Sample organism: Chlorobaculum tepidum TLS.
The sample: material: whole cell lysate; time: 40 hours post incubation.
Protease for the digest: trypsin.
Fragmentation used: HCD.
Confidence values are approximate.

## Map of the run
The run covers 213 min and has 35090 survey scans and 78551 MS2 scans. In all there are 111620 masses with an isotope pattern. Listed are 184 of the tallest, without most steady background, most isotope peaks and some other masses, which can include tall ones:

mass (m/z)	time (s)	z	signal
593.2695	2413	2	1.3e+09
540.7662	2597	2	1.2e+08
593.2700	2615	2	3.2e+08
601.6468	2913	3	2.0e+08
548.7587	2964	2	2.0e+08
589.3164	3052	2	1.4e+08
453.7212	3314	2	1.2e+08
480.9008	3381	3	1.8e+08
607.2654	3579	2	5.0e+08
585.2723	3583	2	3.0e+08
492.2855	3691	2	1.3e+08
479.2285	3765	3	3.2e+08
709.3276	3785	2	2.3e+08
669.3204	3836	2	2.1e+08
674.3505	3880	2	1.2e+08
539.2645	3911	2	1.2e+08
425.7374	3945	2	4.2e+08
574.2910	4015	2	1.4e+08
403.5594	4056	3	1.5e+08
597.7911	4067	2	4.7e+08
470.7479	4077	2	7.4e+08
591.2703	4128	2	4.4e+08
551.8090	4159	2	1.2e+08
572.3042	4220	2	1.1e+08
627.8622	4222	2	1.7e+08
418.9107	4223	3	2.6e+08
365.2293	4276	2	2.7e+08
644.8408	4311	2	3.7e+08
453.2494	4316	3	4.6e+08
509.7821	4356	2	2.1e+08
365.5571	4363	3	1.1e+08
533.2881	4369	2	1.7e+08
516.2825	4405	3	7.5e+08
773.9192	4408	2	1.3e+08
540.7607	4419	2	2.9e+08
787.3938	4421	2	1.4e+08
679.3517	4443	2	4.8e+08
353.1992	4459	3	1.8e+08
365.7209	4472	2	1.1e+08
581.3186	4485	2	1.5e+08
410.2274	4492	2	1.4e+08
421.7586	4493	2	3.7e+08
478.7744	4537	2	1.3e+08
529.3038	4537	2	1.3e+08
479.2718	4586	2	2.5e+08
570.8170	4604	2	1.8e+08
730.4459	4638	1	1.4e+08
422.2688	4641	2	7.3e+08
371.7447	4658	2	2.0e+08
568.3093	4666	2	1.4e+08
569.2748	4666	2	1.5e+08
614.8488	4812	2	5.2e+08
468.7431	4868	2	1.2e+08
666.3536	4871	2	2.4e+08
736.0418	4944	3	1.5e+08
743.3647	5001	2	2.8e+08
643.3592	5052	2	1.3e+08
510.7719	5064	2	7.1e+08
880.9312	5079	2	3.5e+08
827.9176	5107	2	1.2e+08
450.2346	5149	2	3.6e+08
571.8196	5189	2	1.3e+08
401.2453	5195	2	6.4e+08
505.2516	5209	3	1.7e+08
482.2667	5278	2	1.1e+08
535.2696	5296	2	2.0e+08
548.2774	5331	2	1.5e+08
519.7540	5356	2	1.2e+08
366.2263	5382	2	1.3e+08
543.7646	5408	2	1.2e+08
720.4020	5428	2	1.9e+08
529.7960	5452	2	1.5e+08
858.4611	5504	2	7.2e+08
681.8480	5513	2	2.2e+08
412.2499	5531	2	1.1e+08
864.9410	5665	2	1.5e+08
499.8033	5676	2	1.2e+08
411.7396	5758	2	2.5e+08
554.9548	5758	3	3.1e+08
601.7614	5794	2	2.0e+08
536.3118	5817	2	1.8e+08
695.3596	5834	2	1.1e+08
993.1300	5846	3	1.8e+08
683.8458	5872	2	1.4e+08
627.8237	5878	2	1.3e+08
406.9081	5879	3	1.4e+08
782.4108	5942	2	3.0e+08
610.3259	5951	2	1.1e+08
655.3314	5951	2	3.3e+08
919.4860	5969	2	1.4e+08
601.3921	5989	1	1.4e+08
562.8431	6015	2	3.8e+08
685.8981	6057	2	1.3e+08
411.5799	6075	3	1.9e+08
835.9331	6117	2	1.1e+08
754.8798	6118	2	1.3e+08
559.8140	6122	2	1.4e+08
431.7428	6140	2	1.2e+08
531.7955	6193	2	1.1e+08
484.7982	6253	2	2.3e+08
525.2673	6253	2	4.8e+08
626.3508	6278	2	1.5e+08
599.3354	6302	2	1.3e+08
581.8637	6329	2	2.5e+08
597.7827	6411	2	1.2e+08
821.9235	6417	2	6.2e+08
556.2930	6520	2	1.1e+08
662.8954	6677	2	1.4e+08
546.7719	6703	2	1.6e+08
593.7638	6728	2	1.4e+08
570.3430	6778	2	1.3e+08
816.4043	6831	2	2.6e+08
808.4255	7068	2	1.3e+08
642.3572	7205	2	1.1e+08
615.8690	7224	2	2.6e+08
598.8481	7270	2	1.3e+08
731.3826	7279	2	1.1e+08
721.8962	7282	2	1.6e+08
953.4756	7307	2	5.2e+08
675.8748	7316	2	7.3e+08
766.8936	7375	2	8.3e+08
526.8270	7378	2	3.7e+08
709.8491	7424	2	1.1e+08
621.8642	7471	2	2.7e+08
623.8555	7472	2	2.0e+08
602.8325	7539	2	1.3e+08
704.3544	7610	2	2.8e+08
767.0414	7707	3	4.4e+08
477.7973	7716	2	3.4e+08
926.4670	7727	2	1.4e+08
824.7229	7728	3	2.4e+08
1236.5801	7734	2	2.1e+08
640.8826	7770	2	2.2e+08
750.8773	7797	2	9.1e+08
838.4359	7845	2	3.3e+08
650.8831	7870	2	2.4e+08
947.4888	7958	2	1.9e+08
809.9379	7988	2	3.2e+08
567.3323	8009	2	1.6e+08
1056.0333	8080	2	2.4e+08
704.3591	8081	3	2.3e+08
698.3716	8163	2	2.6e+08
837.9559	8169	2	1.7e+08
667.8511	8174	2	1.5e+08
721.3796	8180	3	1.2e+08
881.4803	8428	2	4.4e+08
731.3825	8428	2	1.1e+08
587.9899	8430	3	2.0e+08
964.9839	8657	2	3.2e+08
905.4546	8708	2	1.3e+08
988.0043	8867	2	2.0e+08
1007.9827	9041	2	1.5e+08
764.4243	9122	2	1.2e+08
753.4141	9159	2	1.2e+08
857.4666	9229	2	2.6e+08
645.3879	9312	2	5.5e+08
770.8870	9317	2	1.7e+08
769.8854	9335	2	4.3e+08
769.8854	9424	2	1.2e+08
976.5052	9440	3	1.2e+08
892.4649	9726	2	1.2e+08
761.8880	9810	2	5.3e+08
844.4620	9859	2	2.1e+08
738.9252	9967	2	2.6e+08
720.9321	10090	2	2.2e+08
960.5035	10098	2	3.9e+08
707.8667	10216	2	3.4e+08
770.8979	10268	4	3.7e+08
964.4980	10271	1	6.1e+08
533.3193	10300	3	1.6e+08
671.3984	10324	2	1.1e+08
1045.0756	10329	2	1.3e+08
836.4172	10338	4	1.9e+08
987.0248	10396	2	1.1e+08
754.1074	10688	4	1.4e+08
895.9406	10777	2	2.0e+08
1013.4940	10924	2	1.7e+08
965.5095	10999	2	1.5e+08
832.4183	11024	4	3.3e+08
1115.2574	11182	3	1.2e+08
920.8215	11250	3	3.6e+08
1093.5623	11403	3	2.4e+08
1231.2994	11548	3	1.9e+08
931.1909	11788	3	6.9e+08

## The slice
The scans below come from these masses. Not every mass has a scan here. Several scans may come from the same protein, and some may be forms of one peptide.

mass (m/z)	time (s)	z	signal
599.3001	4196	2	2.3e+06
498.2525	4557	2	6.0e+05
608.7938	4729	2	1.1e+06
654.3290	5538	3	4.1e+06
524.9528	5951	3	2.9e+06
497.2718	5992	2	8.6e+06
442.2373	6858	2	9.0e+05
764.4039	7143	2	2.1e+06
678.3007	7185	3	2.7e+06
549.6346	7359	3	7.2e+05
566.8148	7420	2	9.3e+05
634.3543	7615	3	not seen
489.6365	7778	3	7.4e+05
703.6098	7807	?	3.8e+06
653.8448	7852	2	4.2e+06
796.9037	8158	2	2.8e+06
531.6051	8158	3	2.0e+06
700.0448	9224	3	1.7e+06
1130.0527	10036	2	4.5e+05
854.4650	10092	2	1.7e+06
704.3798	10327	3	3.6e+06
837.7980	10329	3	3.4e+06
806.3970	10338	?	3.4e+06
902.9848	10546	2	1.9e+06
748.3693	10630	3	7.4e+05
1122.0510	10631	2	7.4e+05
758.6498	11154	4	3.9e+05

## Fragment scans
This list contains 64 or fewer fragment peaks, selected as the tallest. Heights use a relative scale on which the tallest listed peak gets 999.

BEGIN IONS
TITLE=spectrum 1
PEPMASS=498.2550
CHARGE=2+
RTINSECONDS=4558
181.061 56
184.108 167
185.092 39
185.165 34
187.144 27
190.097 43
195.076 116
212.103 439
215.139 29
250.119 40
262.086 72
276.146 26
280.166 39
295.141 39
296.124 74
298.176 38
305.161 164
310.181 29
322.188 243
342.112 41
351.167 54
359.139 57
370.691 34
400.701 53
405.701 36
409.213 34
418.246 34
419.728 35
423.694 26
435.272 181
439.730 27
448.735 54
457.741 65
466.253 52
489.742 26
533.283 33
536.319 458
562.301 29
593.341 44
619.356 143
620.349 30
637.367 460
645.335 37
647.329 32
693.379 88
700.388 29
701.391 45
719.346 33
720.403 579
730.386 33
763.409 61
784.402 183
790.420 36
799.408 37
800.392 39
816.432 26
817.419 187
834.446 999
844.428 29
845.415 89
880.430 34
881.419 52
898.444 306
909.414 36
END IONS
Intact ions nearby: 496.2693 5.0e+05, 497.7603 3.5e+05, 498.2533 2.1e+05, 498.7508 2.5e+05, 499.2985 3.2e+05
Ions assigned:
m/z 619.356: y5
m/z 310.181: y5^2+
m/z 730.386: y7-NH3
m/z 185.092: b2-CH4SO
m/z 359.139: b4-H2O
m/z 466.253: precursor-CH4SO^2+
m/z 489.742: precursor-NH3^2+
Rank 1: M(ox)TGAAM(ox)ILR (confidence 60%) / none of these (confidence 40%)
Protein: Glycosyl transferase (CT0226, Q8KFU5), if the peptide is right

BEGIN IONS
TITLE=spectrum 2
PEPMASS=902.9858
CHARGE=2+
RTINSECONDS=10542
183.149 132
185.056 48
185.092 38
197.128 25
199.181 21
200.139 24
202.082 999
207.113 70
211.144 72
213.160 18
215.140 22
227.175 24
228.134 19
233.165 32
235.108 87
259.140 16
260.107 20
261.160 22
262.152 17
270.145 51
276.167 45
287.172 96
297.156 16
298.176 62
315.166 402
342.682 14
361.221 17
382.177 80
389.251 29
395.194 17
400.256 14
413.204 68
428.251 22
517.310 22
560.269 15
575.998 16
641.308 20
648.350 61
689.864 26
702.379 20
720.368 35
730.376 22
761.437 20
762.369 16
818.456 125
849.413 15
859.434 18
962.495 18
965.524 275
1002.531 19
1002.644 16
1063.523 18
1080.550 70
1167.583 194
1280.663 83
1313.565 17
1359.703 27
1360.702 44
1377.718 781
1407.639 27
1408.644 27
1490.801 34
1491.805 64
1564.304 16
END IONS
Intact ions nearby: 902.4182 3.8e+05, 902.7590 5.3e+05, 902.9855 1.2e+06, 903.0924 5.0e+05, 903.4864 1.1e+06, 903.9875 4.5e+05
Ions assigned:
m/z 276.167: y2 +TR
m/z 389.251: y3 +I
m/z 517.310: y4 +Q
m/z 648.350: y5 +M
m/z 761.437: y6 +I
m/z 818.456: y7 +G
m/z 965.524: y8 +F
m/z 1080.550: y9 +D
m/z 1167.583: y10 +S
m/z 1280.663: y11 +L
m/z 1377.718: y12 +P
m/z 1490.801: y13 +L
m/z 202.082: b2 +SN
m/z 315.166: b3 +I
m/z 428.251: b4 +L
m/z 259.140: y2-NH3
m/z 1063.523: y9-NH3
m/z 1359.703: y12-H2O
m/z 1360.702: y12-NH3
m/z 185.056: b2-NH3
m/z 297.156: b3-H2O
m/z 287.172: a3
m/z 400.256: a4
m/z 183.149: internal-LP-CO
m/z 197.128: internal-IT-H2O
m/z 199.181: internal-IL-CO
m/z 200.139: internal-NI-CO
m/z 211.144: internal-LP
m/z 215.140: internal-IT
m/z 227.175: internal-IL
m/z 228.134: internal-NI
m/z 260.107: internal-MQ
m/z 298.176: internal-PLS
m/z 413.204: internal-PLSD
m/z 560.269: internal-PLSDF
Rank 1: SNILPLSDFGIMQITR (confidence 99%)
Protein: Ribonuclease G (cafA, Q8KAA6)

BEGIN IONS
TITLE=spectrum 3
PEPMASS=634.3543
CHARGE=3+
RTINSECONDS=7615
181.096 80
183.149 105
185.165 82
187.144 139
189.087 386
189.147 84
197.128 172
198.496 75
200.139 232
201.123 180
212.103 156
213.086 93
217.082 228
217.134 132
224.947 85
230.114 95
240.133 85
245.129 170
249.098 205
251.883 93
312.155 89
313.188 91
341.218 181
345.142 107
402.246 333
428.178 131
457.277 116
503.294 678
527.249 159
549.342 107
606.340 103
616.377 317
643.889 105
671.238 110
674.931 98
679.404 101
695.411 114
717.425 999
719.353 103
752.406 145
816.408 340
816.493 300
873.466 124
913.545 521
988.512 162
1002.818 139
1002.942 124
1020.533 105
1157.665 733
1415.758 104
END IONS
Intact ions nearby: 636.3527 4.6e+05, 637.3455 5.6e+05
Ions assigned:
m/z 402.246: y4
m/z 503.294: y5 +T
m/z 616.377: y6 +I
m/z 717.425: y7 +T
m/z 816.493: y8 +V
m/z 913.545: y9 +P
m/z 457.277: y9^2+
m/z 1157.665: y11 +PF
m/z 217.082: b2 +SE
m/z 345.142: b3 +Q
m/z 988.512: b9
m/z 428.178: b4-H2O
m/z 527.249: b5-H2O
m/z 189.087: a2
m/z 197.128: internal-PV
m/z 200.139: internal-AK
m/z 201.123: internal-TV
m/z 212.103: internal-QT-H2O
m/z 217.134: internal-PF-CO
m/z 230.114: internal-QT
m/z 245.129: internal-PF
Rank 1: SEQTVAKPFPVTITGLGR (confidence 99%)
Protein: Glycosyl transferase (CT0226, Q8KFU5)

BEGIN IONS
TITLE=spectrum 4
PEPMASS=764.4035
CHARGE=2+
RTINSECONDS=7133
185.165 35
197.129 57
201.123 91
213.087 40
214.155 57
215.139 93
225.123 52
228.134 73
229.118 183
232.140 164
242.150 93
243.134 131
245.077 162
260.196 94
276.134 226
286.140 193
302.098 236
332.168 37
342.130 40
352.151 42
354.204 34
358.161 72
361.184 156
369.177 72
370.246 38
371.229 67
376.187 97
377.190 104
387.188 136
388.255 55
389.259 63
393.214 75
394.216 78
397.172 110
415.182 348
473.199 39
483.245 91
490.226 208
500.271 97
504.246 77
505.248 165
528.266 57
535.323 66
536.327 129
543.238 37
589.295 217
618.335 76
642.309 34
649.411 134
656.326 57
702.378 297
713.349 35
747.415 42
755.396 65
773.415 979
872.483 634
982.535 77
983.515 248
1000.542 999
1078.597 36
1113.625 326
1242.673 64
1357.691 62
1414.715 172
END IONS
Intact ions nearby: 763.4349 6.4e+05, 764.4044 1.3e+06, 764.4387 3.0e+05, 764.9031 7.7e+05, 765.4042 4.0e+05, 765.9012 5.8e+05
Ions assigned:
m/z 232.140: y2 +GR
m/z 361.184: y3 +E
m/z 490.226: y4 +E
m/z 589.295: y5 +V
m/z 702.378: y6 +L
m/z 773.415: y7 +A
m/z 872.483: y8 +V
m/z 1000.542: y9 +Q
m/z 1113.625: y10 +I
m/z 1242.673: y11 +E
m/z 1357.691: y12 +D
m/z 1414.715: y13 +G
m/z 286.140: b3 +IGD
m/z 415.182: b4 +E
m/z 528.266: b5 +I
m/z 656.326: b6 +Q
m/z 755.396: b7 +V
m/z 473.199: y4-NH3
m/z 982.535: y9-H2O
m/z 983.515: y9-NH3
m/z 397.172: b4-H2O
m/z 387.188: a4
m/z 500.271: a5
m/z 201.123: internal-VE-CO
m/z 214.155: internal-IQ-CO
m/z 215.139: internal-EI-CO
m/z 225.123: internal-EI-H2O
m/z 228.134: internal-QV
m/z 229.118: internal-VE
m/z 242.150: internal-IQ
m/z 243.134: internal-EI
m/z 245.077: internal-DE
m/z 302.098: internal-GDE
m/z 358.161: internal-DEI
Rank 1: IGDEIQVALVEEGR (confidence 99%)
Protein: Ribonuclease G (cafA, Q8KAA6)

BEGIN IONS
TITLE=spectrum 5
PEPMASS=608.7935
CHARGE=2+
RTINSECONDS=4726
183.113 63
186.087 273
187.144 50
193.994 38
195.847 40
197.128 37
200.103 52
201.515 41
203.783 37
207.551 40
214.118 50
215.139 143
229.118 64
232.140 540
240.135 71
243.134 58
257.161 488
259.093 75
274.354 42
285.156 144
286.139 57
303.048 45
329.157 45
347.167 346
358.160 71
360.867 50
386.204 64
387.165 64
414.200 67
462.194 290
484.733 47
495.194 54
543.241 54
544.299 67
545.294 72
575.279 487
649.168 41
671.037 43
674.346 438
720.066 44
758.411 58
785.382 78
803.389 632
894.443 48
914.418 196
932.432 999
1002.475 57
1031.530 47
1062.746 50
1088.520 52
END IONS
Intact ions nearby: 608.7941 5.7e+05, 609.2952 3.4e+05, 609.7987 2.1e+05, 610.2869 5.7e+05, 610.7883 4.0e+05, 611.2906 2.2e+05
Ions assigned:
m/z 232.140: y2 +GR
m/z 347.167: y3 +D
m/z 462.194: y4 +D
m/z 575.279: y5 +I
m/z 674.346: y6 +V
m/z 803.389: y7 +E
m/z 932.432: y8 +E
m/z 1088.520: y10 +GV
m/z 186.087: b3 +AGG
m/z 285.156: b4 +V
m/z 414.200: b5 +E
m/z 543.241: b6 +E
m/z 329.157: y3-H2O
m/z 785.382: y7-H2O
m/z 914.418: y8-H2O
m/z 257.161: a4
m/z 386.204: a5
m/z 214.118: internal-GGV
m/z 229.118: internal-VE
m/z 259.093: internal-EE
m/z 286.139: internal-GVE
m/z 358.160: internal-VEE
Rank 1: AGGVEEVIDDGR (confidence 99%)
Protein: Glycosyl transferase (CT0226, Q8KFU5)

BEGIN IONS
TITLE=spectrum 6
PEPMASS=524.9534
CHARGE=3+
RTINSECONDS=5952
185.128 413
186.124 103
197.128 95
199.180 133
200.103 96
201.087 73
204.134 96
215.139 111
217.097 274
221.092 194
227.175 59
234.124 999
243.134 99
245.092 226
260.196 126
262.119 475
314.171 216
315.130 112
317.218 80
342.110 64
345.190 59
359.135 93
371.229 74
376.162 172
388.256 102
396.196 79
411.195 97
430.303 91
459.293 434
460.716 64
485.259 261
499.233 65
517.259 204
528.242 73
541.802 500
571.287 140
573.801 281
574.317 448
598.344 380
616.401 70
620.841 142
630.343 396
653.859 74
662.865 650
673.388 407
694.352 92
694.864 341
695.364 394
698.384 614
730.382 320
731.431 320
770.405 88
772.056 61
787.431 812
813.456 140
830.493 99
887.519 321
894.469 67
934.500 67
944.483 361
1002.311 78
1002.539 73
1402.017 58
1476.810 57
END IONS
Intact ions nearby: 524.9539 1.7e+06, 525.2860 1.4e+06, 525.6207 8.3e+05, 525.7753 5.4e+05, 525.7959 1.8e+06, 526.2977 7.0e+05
Ions assigned:
m/z 396.196: y6^2+
m/z 460.716: y7^2+ +E
m/z 517.259: y8^2+ +I
m/z 573.801: y9^2+ +I
m/z 630.343: y10^2+ +L
m/z 694.864: y11^2+ +E
m/z 730.382: y12^2+ +A
m/z 185.128: b2 +LA
m/z 314.171: b3 +E
m/z 345.190: y3-CH4SO
m/z 571.287: y5-CH4SO
m/z 485.259: y8-CH4SO^2+
m/z 541.802: y9-CH4SO^2+
m/z 598.344: y10-CH4SO^2+
m/z 662.865: y11-CH4SO^2+
m/z 698.384: y12-CH4SO^2+
m/z 574.317: b10-NH3^2+
m/z 695.364: y11^2+ iso1
Rank 1: LAELIIERPESM(ox)R (confidence 99%)
Protein: Ribonuclease G (cafA, Q8KAA6)
Apparently also in the isolation window: YGVDSVIIGK/2 at m/z 525.80, with y2 204.134, b2 221.092, y3 317.218, y4 430.303, y6 616.401, y7 731.431, y8 830.493, y9 887.519

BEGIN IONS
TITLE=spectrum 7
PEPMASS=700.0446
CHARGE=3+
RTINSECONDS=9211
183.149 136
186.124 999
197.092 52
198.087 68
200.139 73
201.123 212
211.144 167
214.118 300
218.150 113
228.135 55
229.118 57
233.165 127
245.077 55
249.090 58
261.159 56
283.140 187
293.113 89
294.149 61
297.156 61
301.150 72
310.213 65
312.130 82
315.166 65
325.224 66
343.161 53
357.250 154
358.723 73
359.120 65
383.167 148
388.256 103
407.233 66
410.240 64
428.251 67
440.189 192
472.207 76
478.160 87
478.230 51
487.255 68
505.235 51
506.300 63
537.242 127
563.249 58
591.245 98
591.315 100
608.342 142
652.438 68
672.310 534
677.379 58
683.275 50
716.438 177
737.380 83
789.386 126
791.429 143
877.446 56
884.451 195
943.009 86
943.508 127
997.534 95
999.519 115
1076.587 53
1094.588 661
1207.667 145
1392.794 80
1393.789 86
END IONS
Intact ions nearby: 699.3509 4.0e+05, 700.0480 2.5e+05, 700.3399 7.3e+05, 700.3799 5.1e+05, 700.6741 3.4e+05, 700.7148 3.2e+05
Ions assigned:
m/z 218.150: y2 +AK
m/z 388.256: y4 +GI
m/z 608.342: y6 +GY
m/z 737.380: y7 +E
m/z 884.451: y8 +F
m/z 997.534: y9 +L
m/z 1094.588: y10 +P
m/z 1207.667: y11 +L
m/z 1392.794: y13 +GK
m/z 943.009: y17^2+
m/z 214.118: b2 +NV
m/z 301.150: b3 +S
m/z 200.139: y2-H2O
m/z 201.123: y2-NH3
m/z 591.315: y6-NH3
m/z 197.092: b2-NH3
m/z 283.140: b3-H2O
m/z 186.124: a2
m/z 183.149: internal-LP-CO
m/z 211.144: internal-LP
m/z 233.165: internal-LF-CO
m/z 261.159: internal-LF
m/z 293.113: internal-YE
m/z 297.156: internal-EGK-H2O
m/z 315.166: internal-EGK
m/z 428.251: internal-EGKL
m/z 478.230: internal-YEGK
m/z 487.255: internal-PLFE
m/z 943.508: y17^2+ iso1
m/z 1393.789: y13 iso1
Rank 1: NVSLYEGKLPLFEGYGIAK (confidence 99%)
Protein: Ribonuclease G (cafA, Q8KAA6)
Apparently also in the isolation window: M(ox)TNDIFDISDNTPLVLM(ox)K/3 at m/z 700.34, with b2 249.090, y2 294.149, y3 407.233, b4 478.160, y4 506.300, b5 591.245, y6 716.438

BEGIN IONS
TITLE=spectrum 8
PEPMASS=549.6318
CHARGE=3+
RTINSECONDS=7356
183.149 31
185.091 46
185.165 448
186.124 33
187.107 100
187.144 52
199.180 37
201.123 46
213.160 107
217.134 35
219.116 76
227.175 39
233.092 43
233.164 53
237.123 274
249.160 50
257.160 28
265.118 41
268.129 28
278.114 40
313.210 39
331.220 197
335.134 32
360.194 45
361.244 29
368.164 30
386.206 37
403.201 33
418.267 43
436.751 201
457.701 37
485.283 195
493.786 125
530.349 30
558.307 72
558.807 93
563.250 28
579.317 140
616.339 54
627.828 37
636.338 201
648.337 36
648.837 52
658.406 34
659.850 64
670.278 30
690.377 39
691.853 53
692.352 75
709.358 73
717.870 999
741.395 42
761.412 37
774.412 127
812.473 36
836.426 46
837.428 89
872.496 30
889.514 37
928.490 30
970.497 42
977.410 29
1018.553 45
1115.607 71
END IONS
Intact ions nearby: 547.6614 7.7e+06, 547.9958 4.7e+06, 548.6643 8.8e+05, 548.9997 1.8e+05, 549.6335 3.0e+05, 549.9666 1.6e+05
Ions assigned:
m/z 331.220: y2 +RR
m/z 872.496: y7
m/z 436.751: y7^2+
m/z 579.317: y10^2+ +GLD
m/z 636.338: y11^2+ +N
m/z 717.870: y12^2+ +Y
m/z 774.412: y13^2+ +I
m/z 213.160: b2 +VI
m/z 313.210: y2-H2O
m/z 741.395: y6-H2O
m/z 970.497: y8-NH3
m/z 627.828: y11-NH3^2+
m/z 709.358: y12-NH3^2+
m/z 185.165: a2
m/z 278.114: internal-YN
m/z 335.134: internal-YNG
Rank 1: VIYNGLDIAELDRR (confidence 90%)
Protein: Glycosyl transferase (CT0226, Q8KFU5)

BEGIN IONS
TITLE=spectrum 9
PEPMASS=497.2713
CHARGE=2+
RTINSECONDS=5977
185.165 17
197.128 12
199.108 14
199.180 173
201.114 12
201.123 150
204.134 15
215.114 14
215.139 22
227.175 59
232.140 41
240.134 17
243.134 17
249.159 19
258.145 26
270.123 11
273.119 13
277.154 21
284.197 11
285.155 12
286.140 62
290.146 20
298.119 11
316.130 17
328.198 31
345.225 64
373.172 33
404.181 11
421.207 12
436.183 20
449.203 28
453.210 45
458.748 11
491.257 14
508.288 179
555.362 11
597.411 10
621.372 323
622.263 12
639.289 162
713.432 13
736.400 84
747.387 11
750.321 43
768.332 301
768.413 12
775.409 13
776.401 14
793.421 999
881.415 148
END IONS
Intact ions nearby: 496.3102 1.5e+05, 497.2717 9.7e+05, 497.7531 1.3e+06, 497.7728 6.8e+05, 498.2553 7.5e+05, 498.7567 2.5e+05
Ions assigned:
m/z 232.140: y2 +GR
m/z 345.225: y3 +L
m/z 508.288: y4 +Y
m/z 621.372: y5 +I
m/z 736.400: y6 +D
m/z 793.421: y7 +G
m/z 201.123: b2 +SI
m/z 258.145: b3 +G
m/z 373.172: b4 +D
m/z 215.114: y2-NH3
m/z 328.198: y3-NH3
m/z 491.257: y4-NH3
m/z 775.409: y7-H2O
m/z 776.401: y7-NH3
m/z 240.134: b3-H2O
m/z 249.159: internal-IY-CO
m/z 277.154: internal-IY
m/z 286.140: internal-IGD
m/z 449.203: internal-GDIY
Rank 1: SIGDIYLGR (confidence 99%)
Protein: Ribonuclease G (cafA, Q8KAA6)
Apparently also in the isolation window: ILEWYDR/2 at m/z 497.75, with b2 227.175, y2 290.146, y3 453.210, y4 639.289, y5 768.332, y6 881.415

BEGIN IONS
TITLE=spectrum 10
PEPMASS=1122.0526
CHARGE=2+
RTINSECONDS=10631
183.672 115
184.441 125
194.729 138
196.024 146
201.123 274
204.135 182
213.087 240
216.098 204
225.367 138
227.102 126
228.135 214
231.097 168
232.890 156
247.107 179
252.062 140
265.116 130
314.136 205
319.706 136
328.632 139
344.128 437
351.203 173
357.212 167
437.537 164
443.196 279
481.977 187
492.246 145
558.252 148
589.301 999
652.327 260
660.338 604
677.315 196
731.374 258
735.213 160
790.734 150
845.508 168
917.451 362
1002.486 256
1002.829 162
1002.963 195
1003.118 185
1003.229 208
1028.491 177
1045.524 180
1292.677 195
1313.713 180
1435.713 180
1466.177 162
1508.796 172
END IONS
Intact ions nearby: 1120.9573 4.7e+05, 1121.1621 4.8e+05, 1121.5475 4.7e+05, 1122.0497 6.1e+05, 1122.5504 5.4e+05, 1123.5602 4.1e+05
Ions assigned:
m/z 492.246: y4
m/z 589.301: y5 +P
m/z 660.338: y6 +A
m/z 731.374: y7 +A
m/z 917.451: y8 +W
m/z 1045.524: y9 +Q
m/z 1435.713: y12 +NYI
m/z 201.123: b2 +SI
m/z 1028.491: y9-NH3
m/z 652.327: y11-H2O^2+
m/z 677.315: b6-H2O
m/z 344.128: internal-PDM
m/z 443.196: internal-PDMV
Rank 1: SIYTETLNYIQWAAPDMVK (confidence 90%)
Protein: Ribonuclease G (cafA, Q8KAA6)

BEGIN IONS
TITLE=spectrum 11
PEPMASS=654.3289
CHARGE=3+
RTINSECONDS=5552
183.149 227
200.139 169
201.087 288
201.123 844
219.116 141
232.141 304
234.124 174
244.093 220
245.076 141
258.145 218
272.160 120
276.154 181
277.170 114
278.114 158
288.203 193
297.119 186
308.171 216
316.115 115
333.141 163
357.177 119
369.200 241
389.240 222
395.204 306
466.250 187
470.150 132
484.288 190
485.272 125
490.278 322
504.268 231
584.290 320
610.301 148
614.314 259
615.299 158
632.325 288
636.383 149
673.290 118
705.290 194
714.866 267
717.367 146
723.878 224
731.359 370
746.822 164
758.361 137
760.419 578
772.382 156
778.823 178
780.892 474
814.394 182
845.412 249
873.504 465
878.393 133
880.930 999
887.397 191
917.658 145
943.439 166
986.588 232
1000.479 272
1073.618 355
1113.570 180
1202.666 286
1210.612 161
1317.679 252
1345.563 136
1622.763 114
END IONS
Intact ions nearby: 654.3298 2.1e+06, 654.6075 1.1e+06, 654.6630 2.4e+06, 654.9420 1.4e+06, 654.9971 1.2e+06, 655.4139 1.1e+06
Ions assigned:
m/z 276.154: y2 +EK
m/z 389.240: y3 +L
m/z 504.268: y4 +D
m/z 632.325: y5 +Q
m/z 760.419: y6 +K
m/z 873.504: y7 +L
m/z 986.588: y8 +L
m/z 1073.618: y9 +S
m/z 1202.666: y10 +E
m/z 1317.679: y11 +D
m/z 780.892: y13^2+ +DQ
m/z 845.412: y14^2+ +E
m/z 880.930: y15^2+ +A
m/z 201.123: b2 +TV
m/z 272.160: b3 +A
m/z 258.145: y2-H2O
m/z 614.314: y5-H2O
m/z 615.299: y5-NH3
m/z 714.866: y12-NH3^2+
m/z 772.382: y13-NH3^2+
m/z 201.087: internal-AE
m/z 244.093: internal-DQ
m/z 245.076: internal-ED
m/z 316.115: internal-AED
m/z 357.177: internal-QDL
m/z 485.272: internal-LKQD
Rank 1: TVAEDQDESLLKQDLEK (confidence 99%)
Protein: Ribonuclease G (cafA, Q8KAA6)
Apparently also in the isolation window: AGYNFGDETEM(ox)FSQHGR/3 at m/z 654.61, with y2 232.141, y3 369.200, y5 584.290, y6 731.359, y7 878.393

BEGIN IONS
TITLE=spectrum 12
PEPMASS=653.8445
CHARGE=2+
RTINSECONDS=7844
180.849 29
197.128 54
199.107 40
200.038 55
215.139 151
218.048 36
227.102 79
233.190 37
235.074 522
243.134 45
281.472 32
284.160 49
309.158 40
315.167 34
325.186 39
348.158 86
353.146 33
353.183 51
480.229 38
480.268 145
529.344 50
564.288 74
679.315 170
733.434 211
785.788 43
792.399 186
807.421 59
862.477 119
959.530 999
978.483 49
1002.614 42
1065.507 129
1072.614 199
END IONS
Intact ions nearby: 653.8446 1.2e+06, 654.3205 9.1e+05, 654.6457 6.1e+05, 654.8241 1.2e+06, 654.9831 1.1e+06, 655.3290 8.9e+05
Ions assigned:
m/z 529.344: y5
m/z 733.434: y7 +GF
m/z 862.477: y8 +E
m/z 959.530: y9 +P
m/z 480.268: y9^2+
m/z 1072.614: y10 +L
m/z 235.074: b2 +SM(ox)
m/z 348.158: b3 +L
m/z 284.160: b3-CH4SO
m/z 199.107: internal-PE-CO
m/z 227.102: internal-PE
Rank 1: SM(ox)LPEGFGAIIR (confidence 90%)
Protein: Ribonuclease G (cafA, Q8KAA6)

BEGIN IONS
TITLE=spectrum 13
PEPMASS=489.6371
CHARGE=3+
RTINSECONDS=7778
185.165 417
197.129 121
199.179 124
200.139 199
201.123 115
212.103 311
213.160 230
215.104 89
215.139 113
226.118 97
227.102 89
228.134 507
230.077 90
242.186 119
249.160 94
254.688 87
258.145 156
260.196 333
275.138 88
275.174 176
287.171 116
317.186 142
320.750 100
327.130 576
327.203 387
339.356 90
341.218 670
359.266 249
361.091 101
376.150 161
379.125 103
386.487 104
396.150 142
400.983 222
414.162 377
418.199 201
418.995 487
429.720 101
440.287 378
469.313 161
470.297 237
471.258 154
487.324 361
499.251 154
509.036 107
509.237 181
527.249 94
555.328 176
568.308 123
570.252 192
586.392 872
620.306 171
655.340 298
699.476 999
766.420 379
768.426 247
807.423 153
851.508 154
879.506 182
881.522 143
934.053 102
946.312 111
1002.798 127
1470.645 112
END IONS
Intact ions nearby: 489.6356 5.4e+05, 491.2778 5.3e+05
Ions assigned:
m/z 260.196: y2 +IK
m/z 359.266: y3 +V
m/z 487.324: y4 +Q
m/z 586.392: y5 +V
m/z 699.476: y6 +L
m/z 242.186: b2 +LK
m/z 568.308: b5 +PND
m/z 655.340: b6 +S
m/z 768.426: b7 +I
m/z 469.313: y4-H2O
m/z 470.297: y4-NH3
m/z 327.130: internal-PND
m/z 327.203: internal-VQV
m/z 341.218: internal-LVQ
m/z 414.162: internal-PNDS
m/z 440.287: internal-LVQV
m/z 527.249: internal-PNDSI
Rank 1: LKPNDSILVQVIK (confidence 99%)
Protein: Ribonuclease G (cafA, Q8KAA6)

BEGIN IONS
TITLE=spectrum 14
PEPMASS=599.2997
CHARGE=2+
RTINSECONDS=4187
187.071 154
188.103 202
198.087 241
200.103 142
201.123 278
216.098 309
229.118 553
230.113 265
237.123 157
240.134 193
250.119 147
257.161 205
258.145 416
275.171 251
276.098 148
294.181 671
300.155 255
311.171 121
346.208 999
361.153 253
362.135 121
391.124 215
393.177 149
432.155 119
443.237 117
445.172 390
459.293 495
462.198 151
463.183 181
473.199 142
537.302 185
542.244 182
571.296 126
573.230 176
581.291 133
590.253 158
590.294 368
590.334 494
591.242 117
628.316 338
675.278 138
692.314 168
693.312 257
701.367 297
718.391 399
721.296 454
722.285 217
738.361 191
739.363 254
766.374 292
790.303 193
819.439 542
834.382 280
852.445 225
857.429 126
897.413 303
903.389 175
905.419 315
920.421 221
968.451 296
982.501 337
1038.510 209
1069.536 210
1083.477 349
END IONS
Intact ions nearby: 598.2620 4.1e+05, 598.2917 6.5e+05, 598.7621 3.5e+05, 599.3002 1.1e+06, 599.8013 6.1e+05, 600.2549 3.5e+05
Ions assigned:
m/z 275.171: y2 +QK
m/z 346.208: y3 +A
m/z 459.293: y4 +I
m/z 590.334: y5 +M
m/z 718.391: y6 +Q
m/z 819.439: y7 +T
m/z 982.501: y8 +Y
m/z 1069.536: y9 +S
m/z 216.098: b2 +QS
m/z 257.161: y2-H2O
m/z 258.145: y2-NH3
m/z 701.367: y6-NH3
m/z 198.087: b2-H2O
m/z 361.153: b3-H2O
m/z 362.135: b3-NH3
m/z 462.198: b4-H2O
m/z 463.183: b4-NH3
m/z 590.253: b5-H2O
m/z 591.242: b5-NH3
m/z 721.296: b6-H2O
m/z 722.285: b6-NH3
m/z 834.382: b7-H2O
m/z 905.419: b8-H2O
m/z 188.103: a2
m/z 590.294: precursor-H2O^2+
m/z 200.103: internal-AQ
m/z 230.113: internal-TQ
m/z 393.177: internal-YTQ
Rank 1: QSYTQMIAQK (confidence 99%)
Protein: Ribonuclease G (cafA, Q8KAA6)

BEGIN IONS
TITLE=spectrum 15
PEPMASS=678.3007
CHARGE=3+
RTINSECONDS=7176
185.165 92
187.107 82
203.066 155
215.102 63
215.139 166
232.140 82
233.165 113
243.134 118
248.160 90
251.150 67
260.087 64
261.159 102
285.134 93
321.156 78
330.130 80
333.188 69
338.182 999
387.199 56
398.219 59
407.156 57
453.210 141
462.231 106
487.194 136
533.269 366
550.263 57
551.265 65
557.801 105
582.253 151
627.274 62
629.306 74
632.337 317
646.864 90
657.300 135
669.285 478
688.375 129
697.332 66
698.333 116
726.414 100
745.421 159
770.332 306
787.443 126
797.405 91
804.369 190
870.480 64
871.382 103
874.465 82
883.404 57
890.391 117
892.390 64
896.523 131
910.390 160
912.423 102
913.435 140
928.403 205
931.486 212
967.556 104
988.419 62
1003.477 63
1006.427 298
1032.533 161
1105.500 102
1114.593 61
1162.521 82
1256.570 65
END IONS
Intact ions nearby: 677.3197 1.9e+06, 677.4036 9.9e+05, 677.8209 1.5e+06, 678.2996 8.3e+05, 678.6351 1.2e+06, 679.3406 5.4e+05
Ions assigned:
m/z 338.182: y2 +YR
m/z 453.210: y3 +D
m/z 582.253: y4 +E
m/z 669.285: y5 +S
m/z 770.332: y6 +T
m/z 871.382: y7 +T
m/z 928.403: y8 +G
m/z 203.066: b2 +SD
m/z 260.087: b3 +G
m/z 407.156: b4 +F
m/z 657.300: b6 +LH
m/z 804.369: b7 +F
m/z 1006.427: b9 +SD
m/z 1105.500: b10 +V
m/z 1162.521: b11 +G
m/z 321.156: y2-NH3
m/z 910.390: y8-H2O
m/z 988.419: b9-H2O
m/z 629.306: a6
m/z 187.107: internal-DV-CO
m/z 215.102: internal-DV
m/z 233.165: internal-FL-CO
m/z 251.150: internal-LH
m/z 261.159: internal-FL
m/z 285.134: internal-HF
m/z 398.219: internal-FLH
m/z 487.194: internal-HFSD
Rank 1: SDGFLHFSDVGTTSEDYR (confidence 99%)
Protein: Ribonuclease G (cafA, Q8KAA6)
Apparently also in the isolation window: EKAEDYPGITGELVAEASR/3 at m/z 679.01, with y3 333.188, y4 462.231, y5 533.269, y6 632.337, y7 745.421, y8 874.465, b8 890.391, y9 931.486, b9 1003.477, y10 1032.533

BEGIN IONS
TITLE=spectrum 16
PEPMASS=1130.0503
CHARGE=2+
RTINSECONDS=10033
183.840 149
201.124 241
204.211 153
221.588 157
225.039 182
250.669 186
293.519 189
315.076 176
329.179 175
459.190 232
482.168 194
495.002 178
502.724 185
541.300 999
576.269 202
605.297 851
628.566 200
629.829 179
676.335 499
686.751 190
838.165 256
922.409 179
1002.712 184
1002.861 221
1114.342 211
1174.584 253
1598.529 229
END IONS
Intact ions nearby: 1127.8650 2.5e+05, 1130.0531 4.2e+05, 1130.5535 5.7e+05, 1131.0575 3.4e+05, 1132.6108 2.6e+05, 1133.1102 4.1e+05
Relative to scan 10, this peptide measures about 16.00 Da heavier. Shared peaks include scan 10's b2. Shifted by that mass: scan 10's y5 to 605.297, y6 to 676.335.
Ions assigned:
m/z 605.297: y5
m/z 676.335: y6 +A
m/z 1174.584: y10
m/z 201.124: b2 +SI
m/z 541.300: y5-CH4SO
m/z 576.269: b5-H2O
m/z 329.179: internal-TLN
m/z 459.190: internal-PDM(ox)V
Rank 1: SIYTETLNYIQWAAPDM(ox)VK (confidence 60%) / none of these (confidence 40%)
Protein: Ribonuclease G (cafA, Q8KAA6), if the peptide is right

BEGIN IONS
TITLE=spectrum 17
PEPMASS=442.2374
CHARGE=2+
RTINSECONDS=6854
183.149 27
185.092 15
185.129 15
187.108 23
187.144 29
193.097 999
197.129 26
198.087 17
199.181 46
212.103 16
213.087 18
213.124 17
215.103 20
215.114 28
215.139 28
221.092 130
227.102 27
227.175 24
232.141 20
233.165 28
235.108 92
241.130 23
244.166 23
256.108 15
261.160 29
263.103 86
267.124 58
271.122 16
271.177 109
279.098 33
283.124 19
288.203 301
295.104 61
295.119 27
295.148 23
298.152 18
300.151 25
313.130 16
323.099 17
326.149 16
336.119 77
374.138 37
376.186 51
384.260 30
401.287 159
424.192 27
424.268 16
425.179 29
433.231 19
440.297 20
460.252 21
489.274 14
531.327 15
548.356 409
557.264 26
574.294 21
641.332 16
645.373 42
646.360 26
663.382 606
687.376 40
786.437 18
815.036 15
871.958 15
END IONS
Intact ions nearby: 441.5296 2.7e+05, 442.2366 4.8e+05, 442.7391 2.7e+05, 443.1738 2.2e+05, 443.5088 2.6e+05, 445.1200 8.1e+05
Ions assigned:
m/z 288.203: y2 +IR
m/z 401.287: y3 +L
m/z 548.356: y4 +F
m/z 663.382: y5 +D
m/z 221.092: b2 +GY
m/z 336.119: b3 +D
m/z 271.177: y2-NH3
m/z 384.260: y3-NH3
m/z 531.327: y4-NH3
m/z 645.373: y5-H2O
m/z 646.360: y5-NH3
m/z 193.097: a2
m/z 433.231: precursor-H2O^2+
m/z 199.181: internal-LI-CO
m/z 227.175: internal-LI
m/z 233.165: internal-FL-CO
m/z 235.108: internal-DF-CO
m/z 261.160: internal-FL
m/z 263.103: internal-DF
m/z 279.098: internal-YD
m/z 376.186: internal-DFL
m/z 489.274: internal-DFLI
Rank 1: GYDFLIR (confidence 99%)
Protein: Glycosyl transferase (CT0226, Q8KFU5)

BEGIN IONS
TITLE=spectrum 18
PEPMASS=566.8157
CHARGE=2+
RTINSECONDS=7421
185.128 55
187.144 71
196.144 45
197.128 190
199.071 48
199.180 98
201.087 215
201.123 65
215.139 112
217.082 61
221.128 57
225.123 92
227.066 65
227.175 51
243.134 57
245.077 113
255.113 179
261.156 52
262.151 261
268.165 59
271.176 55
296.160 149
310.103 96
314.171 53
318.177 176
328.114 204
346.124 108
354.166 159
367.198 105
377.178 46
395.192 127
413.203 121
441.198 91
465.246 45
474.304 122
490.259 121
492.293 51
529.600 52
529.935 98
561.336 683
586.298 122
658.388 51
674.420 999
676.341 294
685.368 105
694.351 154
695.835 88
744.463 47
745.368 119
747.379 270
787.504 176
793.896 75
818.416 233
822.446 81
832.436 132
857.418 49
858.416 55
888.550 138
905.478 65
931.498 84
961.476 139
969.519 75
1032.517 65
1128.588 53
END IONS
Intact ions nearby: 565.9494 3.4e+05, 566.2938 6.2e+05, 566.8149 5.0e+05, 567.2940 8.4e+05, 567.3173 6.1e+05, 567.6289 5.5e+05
Ions assigned:
m/z 474.304: y4
m/z 561.336: y5 +S
m/z 674.420: y6 +I
m/z 787.504: y7 +I
m/z 888.550: y8 +T
m/z 245.077: b2 +ED
m/z 346.124: b3 +T
m/z 271.176: y2-NH3
m/z 227.066: b2-H2O
m/z 328.114: b3-H2O
m/z 441.198: b4-H2O
m/z 217.082: a2
Rank 1: EDTIISSVLR (confidence 99%)
Protein: Ribonuclease G (cafA, Q8KAA6)
Apparently also in the isolation window: EALAAWLDSR/2 at m/z 566.29, with b2 201.087, y2 262.151, b3 314.171, y3 377.178, y4 490.259, y5 676.341, y6 747.379, y7 818.416, y8 931.498

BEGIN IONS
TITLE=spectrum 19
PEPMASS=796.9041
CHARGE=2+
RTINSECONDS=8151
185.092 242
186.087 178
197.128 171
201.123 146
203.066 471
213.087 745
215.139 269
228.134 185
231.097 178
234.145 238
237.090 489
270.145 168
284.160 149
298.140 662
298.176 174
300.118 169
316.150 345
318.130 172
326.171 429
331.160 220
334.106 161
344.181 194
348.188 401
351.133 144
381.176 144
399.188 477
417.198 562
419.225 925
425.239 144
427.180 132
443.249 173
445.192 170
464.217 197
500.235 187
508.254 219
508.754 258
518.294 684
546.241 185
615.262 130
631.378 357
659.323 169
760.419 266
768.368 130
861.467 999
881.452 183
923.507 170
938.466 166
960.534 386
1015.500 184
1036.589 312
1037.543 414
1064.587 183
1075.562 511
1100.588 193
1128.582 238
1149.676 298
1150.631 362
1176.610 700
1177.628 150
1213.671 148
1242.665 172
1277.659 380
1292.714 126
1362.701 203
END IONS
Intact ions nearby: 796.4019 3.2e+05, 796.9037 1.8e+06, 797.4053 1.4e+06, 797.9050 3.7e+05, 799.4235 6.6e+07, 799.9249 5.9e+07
Ions assigned:
m/z 234.145: y2 +SK
m/z 348.188: y3 +N
m/z 419.225: y4 +A
m/z 518.294: y5 +V
m/z 631.378: y6 +I
m/z 760.419: y7 +E
m/z 861.467: y8 +T
m/z 960.534: y9 +V
m/z 1075.562: y10 +D
m/z 1176.610: y11 +T
m/z 1277.659: y12 +T
m/z 203.066: b2 +DS
m/z 316.150: b3 +L
m/z 417.198: b4 +T
m/z 331.160: y3-NH3
m/z 298.140: b3-H2O
m/z 399.188: b4-H2O
m/z 500.235: b5-H2O
m/z 615.262: b6-H2O
m/z 186.087: internal-AN
m/z 197.128: internal-LT-H2O
m/z 201.123: internal-SL
m/z 213.087: internal-TE-H2O
m/z 215.139: internal-LT
m/z 231.097: internal-TE
m/z 300.118: internal-TTD-H2O
m/z 318.130: internal-TTD
m/z 326.171: internal-TEI-H2O
m/z 344.181: internal-TEI
m/z 443.249: internal-VTEI
m/z 445.192: internal-DVTE
Rank 1: DSLTTDVTEIVANSK (confidence 99%)
Protein: Ribonuclease G (cafA, Q8KAA6)
Apparently also in the isolation window: AM(ox)RPSGTLNAIINAM(ox)/2 at m/z 796.40, with y2 237.090, y3 351.133, y4 464.217, b10 1015.500, b11 1128.582

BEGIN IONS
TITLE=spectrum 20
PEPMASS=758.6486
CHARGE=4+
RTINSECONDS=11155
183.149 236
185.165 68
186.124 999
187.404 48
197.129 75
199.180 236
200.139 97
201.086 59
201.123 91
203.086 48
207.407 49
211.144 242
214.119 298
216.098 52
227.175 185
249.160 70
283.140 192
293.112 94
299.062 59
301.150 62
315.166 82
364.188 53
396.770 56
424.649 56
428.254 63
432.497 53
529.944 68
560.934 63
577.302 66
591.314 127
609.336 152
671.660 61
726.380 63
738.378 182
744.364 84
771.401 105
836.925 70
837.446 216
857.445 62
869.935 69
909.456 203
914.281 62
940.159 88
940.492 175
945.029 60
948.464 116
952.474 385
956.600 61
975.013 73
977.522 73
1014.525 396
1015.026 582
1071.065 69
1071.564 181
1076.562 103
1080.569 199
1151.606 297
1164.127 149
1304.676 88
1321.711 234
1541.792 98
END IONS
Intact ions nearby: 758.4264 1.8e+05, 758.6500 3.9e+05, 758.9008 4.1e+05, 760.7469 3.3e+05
Compared with scan 7, this peptide measures about 933.45 Da heavier. Shared peaks include scan 7's b2 and b3. Moved by the same mass: that scan's y2 to 1151.606 (y10 here), y4 to 1321.711 (y12 here), y6 to 1541.792 (y14 here).
Ions assigned:
m/z 609.336: y5
m/z 738.378: y6 +E
m/z 837.446: y7 +V
m/z 952.474: y8 +D
m/z 1080.569: y9 +K
m/z 1151.606: y10 +A
m/z 1321.711: y12 +GI
m/z 1541.792: y14 +GY
m/z 771.401: y14^2+
m/z 909.456: y16^2+ +FE
m/z 1014.525: y18^2+ +PL
m/z 1071.065: y19^2+ +L
m/z 940.159: y25^3+
m/z 214.119: b2 +NV
m/z 301.150: b3 +S
m/z 577.302: b5 +LY
m/z 1304.676: y12-NH3
m/z 283.140: b3-H2O
m/z 186.124: a2
m/z 183.149: internal-LP-CO
m/z 200.139: internal-AK
m/z 201.123: internal-SL
m/z 211.144: internal-LP
m/z 293.112: internal-YE
m/z 315.166: internal-EGK
m/z 364.188: internal-SLY
m/z 428.254: internal-EGKL
m/z 940.492: y25^3+ iso1
m/z 1015.026: y18^2+ iso1
Rank 1: NVSLYEGKLPLFEGYGIAKDVESIFSR (confidence 99%)
Protein: Ribonuclease G (cafA, Q8KAA6)

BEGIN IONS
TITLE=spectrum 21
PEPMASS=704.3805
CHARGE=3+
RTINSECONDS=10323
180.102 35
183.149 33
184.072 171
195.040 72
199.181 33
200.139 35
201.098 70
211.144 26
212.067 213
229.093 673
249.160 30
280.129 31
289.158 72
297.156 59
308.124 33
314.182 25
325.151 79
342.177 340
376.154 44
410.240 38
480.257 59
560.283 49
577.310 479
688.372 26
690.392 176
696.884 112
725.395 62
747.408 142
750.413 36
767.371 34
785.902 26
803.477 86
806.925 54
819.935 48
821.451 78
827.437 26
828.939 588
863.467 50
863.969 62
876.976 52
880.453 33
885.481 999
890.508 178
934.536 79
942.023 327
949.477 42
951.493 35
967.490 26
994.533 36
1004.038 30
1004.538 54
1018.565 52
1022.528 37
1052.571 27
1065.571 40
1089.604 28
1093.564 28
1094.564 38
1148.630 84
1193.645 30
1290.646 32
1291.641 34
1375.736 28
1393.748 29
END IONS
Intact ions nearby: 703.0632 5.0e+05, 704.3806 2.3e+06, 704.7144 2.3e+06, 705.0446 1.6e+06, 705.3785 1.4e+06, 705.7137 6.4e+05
Ions assigned:
m/z 690.392: b6
m/z 747.408: b7 +G
Rank 1: KDYLLGGLAGKM(ox)TGAAM(ox)ILR (confidence 45%) / none of these (confidence 55%)
Protein: Glycosyl transferase (CT0226, Q8KFU5), if the peptide is right

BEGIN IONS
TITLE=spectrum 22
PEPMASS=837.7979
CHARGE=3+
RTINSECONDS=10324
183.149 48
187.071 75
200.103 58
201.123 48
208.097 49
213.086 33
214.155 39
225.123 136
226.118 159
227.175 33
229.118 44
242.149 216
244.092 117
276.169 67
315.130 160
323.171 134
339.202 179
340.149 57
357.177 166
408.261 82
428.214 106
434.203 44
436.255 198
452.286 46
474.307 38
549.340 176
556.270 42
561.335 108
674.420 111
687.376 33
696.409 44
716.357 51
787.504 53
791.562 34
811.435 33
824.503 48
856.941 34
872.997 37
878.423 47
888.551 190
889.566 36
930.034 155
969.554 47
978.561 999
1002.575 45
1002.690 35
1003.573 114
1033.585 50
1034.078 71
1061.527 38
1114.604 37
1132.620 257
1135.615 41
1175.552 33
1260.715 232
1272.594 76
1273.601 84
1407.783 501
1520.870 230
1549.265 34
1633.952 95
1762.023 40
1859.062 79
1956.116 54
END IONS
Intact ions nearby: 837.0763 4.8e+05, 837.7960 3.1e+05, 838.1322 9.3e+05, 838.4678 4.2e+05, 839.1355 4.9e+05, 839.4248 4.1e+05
Compared with scan 18, this peptide measures about 1378.76 Da heavier. The peaks in common include that scan's y4, y5, y6, y7 and y8.
Ions assigned:
m/z 474.307: y4
m/z 561.335: y5 +S
m/z 674.420: y6 +I
m/z 787.504: y7 +I
m/z 888.551: y8 +T
m/z 1003.573: y9 +D
m/z 1132.620: y10 +E
m/z 1260.715: y11 +K
m/z 1407.783: y12 +F
m/z 1520.870: y13 +I
m/z 1633.952: y14 +L
m/z 1762.023: y15 +Q
m/z 1859.062: y16 +P
m/z 930.034: y16^2+
m/z 1956.116: y17 +P
m/z 978.561: y17^2+
m/z 1135.615: y20^2+ +DAQ
m/z 242.149: b2 +LQ
m/z 357.177: b3 +D
m/z 428.214: b4 +A
m/z 556.270: b5 +Q
m/z 1114.604: y10-H2O
m/z 872.997: y15-NH3^2+
m/z 969.554: y17-H2O^2+
m/z 1033.585: y18-H2O^2+
m/z 1034.078: y18-NH3^2+
m/z 225.123: b2-NH3
m/z 340.149: b3-NH3
m/z 214.155: a2
m/z 187.071: internal-DA
m/z 200.103: internal-AQ
m/z 201.123: internal-IS
m/z 226.118: internal-QP
m/z 227.175: internal-LI
m/z 244.092: internal-QD
m/z 276.169: internal-FK
m/z 315.130: internal-QDA
m/z 323.171: internal-QPP
m/z 339.202: internal-PQL
m/z 436.255: internal-PPQL
m/z 452.286: internal-PQLI
m/z 549.340: internal-PPQLI
m/z 696.409: internal-PPQLIF
Rank 1: LQDAQPPQLIFKEDTIISSVLR (confidence 99%)
Protein: Ribonuclease G (cafA, Q8KAA6)

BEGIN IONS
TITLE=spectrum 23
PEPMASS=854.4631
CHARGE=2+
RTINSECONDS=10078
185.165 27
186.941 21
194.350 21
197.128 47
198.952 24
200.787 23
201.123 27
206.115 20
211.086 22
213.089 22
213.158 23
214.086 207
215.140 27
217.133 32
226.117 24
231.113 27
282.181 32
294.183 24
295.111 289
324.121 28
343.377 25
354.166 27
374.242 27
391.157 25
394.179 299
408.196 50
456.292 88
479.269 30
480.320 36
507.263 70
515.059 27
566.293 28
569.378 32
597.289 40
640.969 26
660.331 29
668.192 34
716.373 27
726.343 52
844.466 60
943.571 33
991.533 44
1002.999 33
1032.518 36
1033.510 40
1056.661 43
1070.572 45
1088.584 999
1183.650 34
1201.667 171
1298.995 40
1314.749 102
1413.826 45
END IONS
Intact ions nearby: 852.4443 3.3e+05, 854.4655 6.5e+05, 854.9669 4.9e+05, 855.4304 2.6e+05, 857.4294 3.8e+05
Ions assigned:
m/z 844.466: y9
m/z 991.533: y10 +F
m/z 1088.584: y11 +P
m/z 1201.667: y12 +L
m/z 1314.749: y13 +L
m/z 1413.826: y14 +V
m/z 295.111: b2 +FM(ox)
m/z 394.179: b3 +V
m/z 507.263: b4 +L
m/z 1070.572: y11-H2O
m/z 1183.650: y12-H2O
m/z 231.113: b2-CH4SO
m/z 479.269: a4
m/z 185.165: internal-VL-CO
m/z 213.158: internal-VL
Rank 1: FM(ox)VLLPFGGGQIAVSR (confidence 90%)
Protein: Ribonuclease G (cafA, Q8KAA6)

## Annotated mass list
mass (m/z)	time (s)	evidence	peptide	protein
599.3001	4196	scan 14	QSYTQMIAQK	cafA
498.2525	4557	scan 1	M(ox)TGAAM(ox)ILR (uncertain)	Glycosyl transferase (Q8KFU5), if the peptide is right
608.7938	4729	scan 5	AGGVEEVIDDGR	Glycosyl transferase (Q8KFU5)
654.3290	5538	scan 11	TVAEDQDESLLKQDLEK	cafA
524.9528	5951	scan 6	LAELIIERPESM(ox)R	cafA
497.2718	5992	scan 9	SIGDIYLGR	cafA
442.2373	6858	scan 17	GYDFLIR	Glycosyl transferase (Q8KFU5)
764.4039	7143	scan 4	IGDEIQVALVEEGR	cafA
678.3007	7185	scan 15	SDGFLHFSDVGTTSEDYR	cafA
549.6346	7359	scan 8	VIYNGLDIAELDRR	Glycosyl transferase (Q8KFU5)
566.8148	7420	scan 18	EDTIISSVLR	cafA
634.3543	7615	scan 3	SEQTVAKPFPVTITGLGR	Glycosyl transferase (Q8KFU5)
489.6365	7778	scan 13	LKPNDSILVQVIK	cafA
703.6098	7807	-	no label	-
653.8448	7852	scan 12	SM(ox)LPEGFGAIIR	cafA
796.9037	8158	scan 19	DSLTTDVTEIVANSK	cafA
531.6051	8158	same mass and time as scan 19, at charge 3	DSLTTDVTEIVANSK	cafA
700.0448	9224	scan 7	NVSLYEGKLPLFEGYGIAK	cafA
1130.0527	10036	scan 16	SIYTETLNYIQWAAPDM(ox)VK (uncertain)	cafA, if the peptide is right
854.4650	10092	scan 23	FM(ox)VLLPFGGGQIAVSR	cafA
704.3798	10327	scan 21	KDYLLGGLAGKM(ox)TGAAM(ox)ILR (only a guess)	Glycosyl transferase (Q8KFU5), if the peptide is right
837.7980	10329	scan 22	LQDAQPPQLIFKEDTIISSVLR	cafA
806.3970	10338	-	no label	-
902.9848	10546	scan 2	SNILPLSDFGIMQITR	cafA
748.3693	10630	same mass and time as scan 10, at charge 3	SIYTETLNYIQWAAPDMVK	cafA
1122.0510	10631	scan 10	SIYTETLNYIQWAAPDMVK	cafA
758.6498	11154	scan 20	NVSLYEGKLPLFEGYGIAKDVESIFSR	cafA

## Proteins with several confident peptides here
- Scans 2, 4, 6, 7, 9, 10, 11, 12, 13, 14, 15, 18, 19, 20, 22 and 23: 16 peptides of Ribonuclease G (cafA, Q8KAA6). These scans cover residues 14-49, 68-85, 144-166, 186-201, 218-246, 258-340 and 433-448 of its 560 residues. Scan 16 may belong here too.
- Scans 3, 5, 8 and 17: 4 peptides of Glycosyl transferase (CT0226, Q8KFU5). These scans cover residues 130-143, 145-162, 168-174 and 262-273 of its 335 residues. Scans 1 and 21 may belong here too.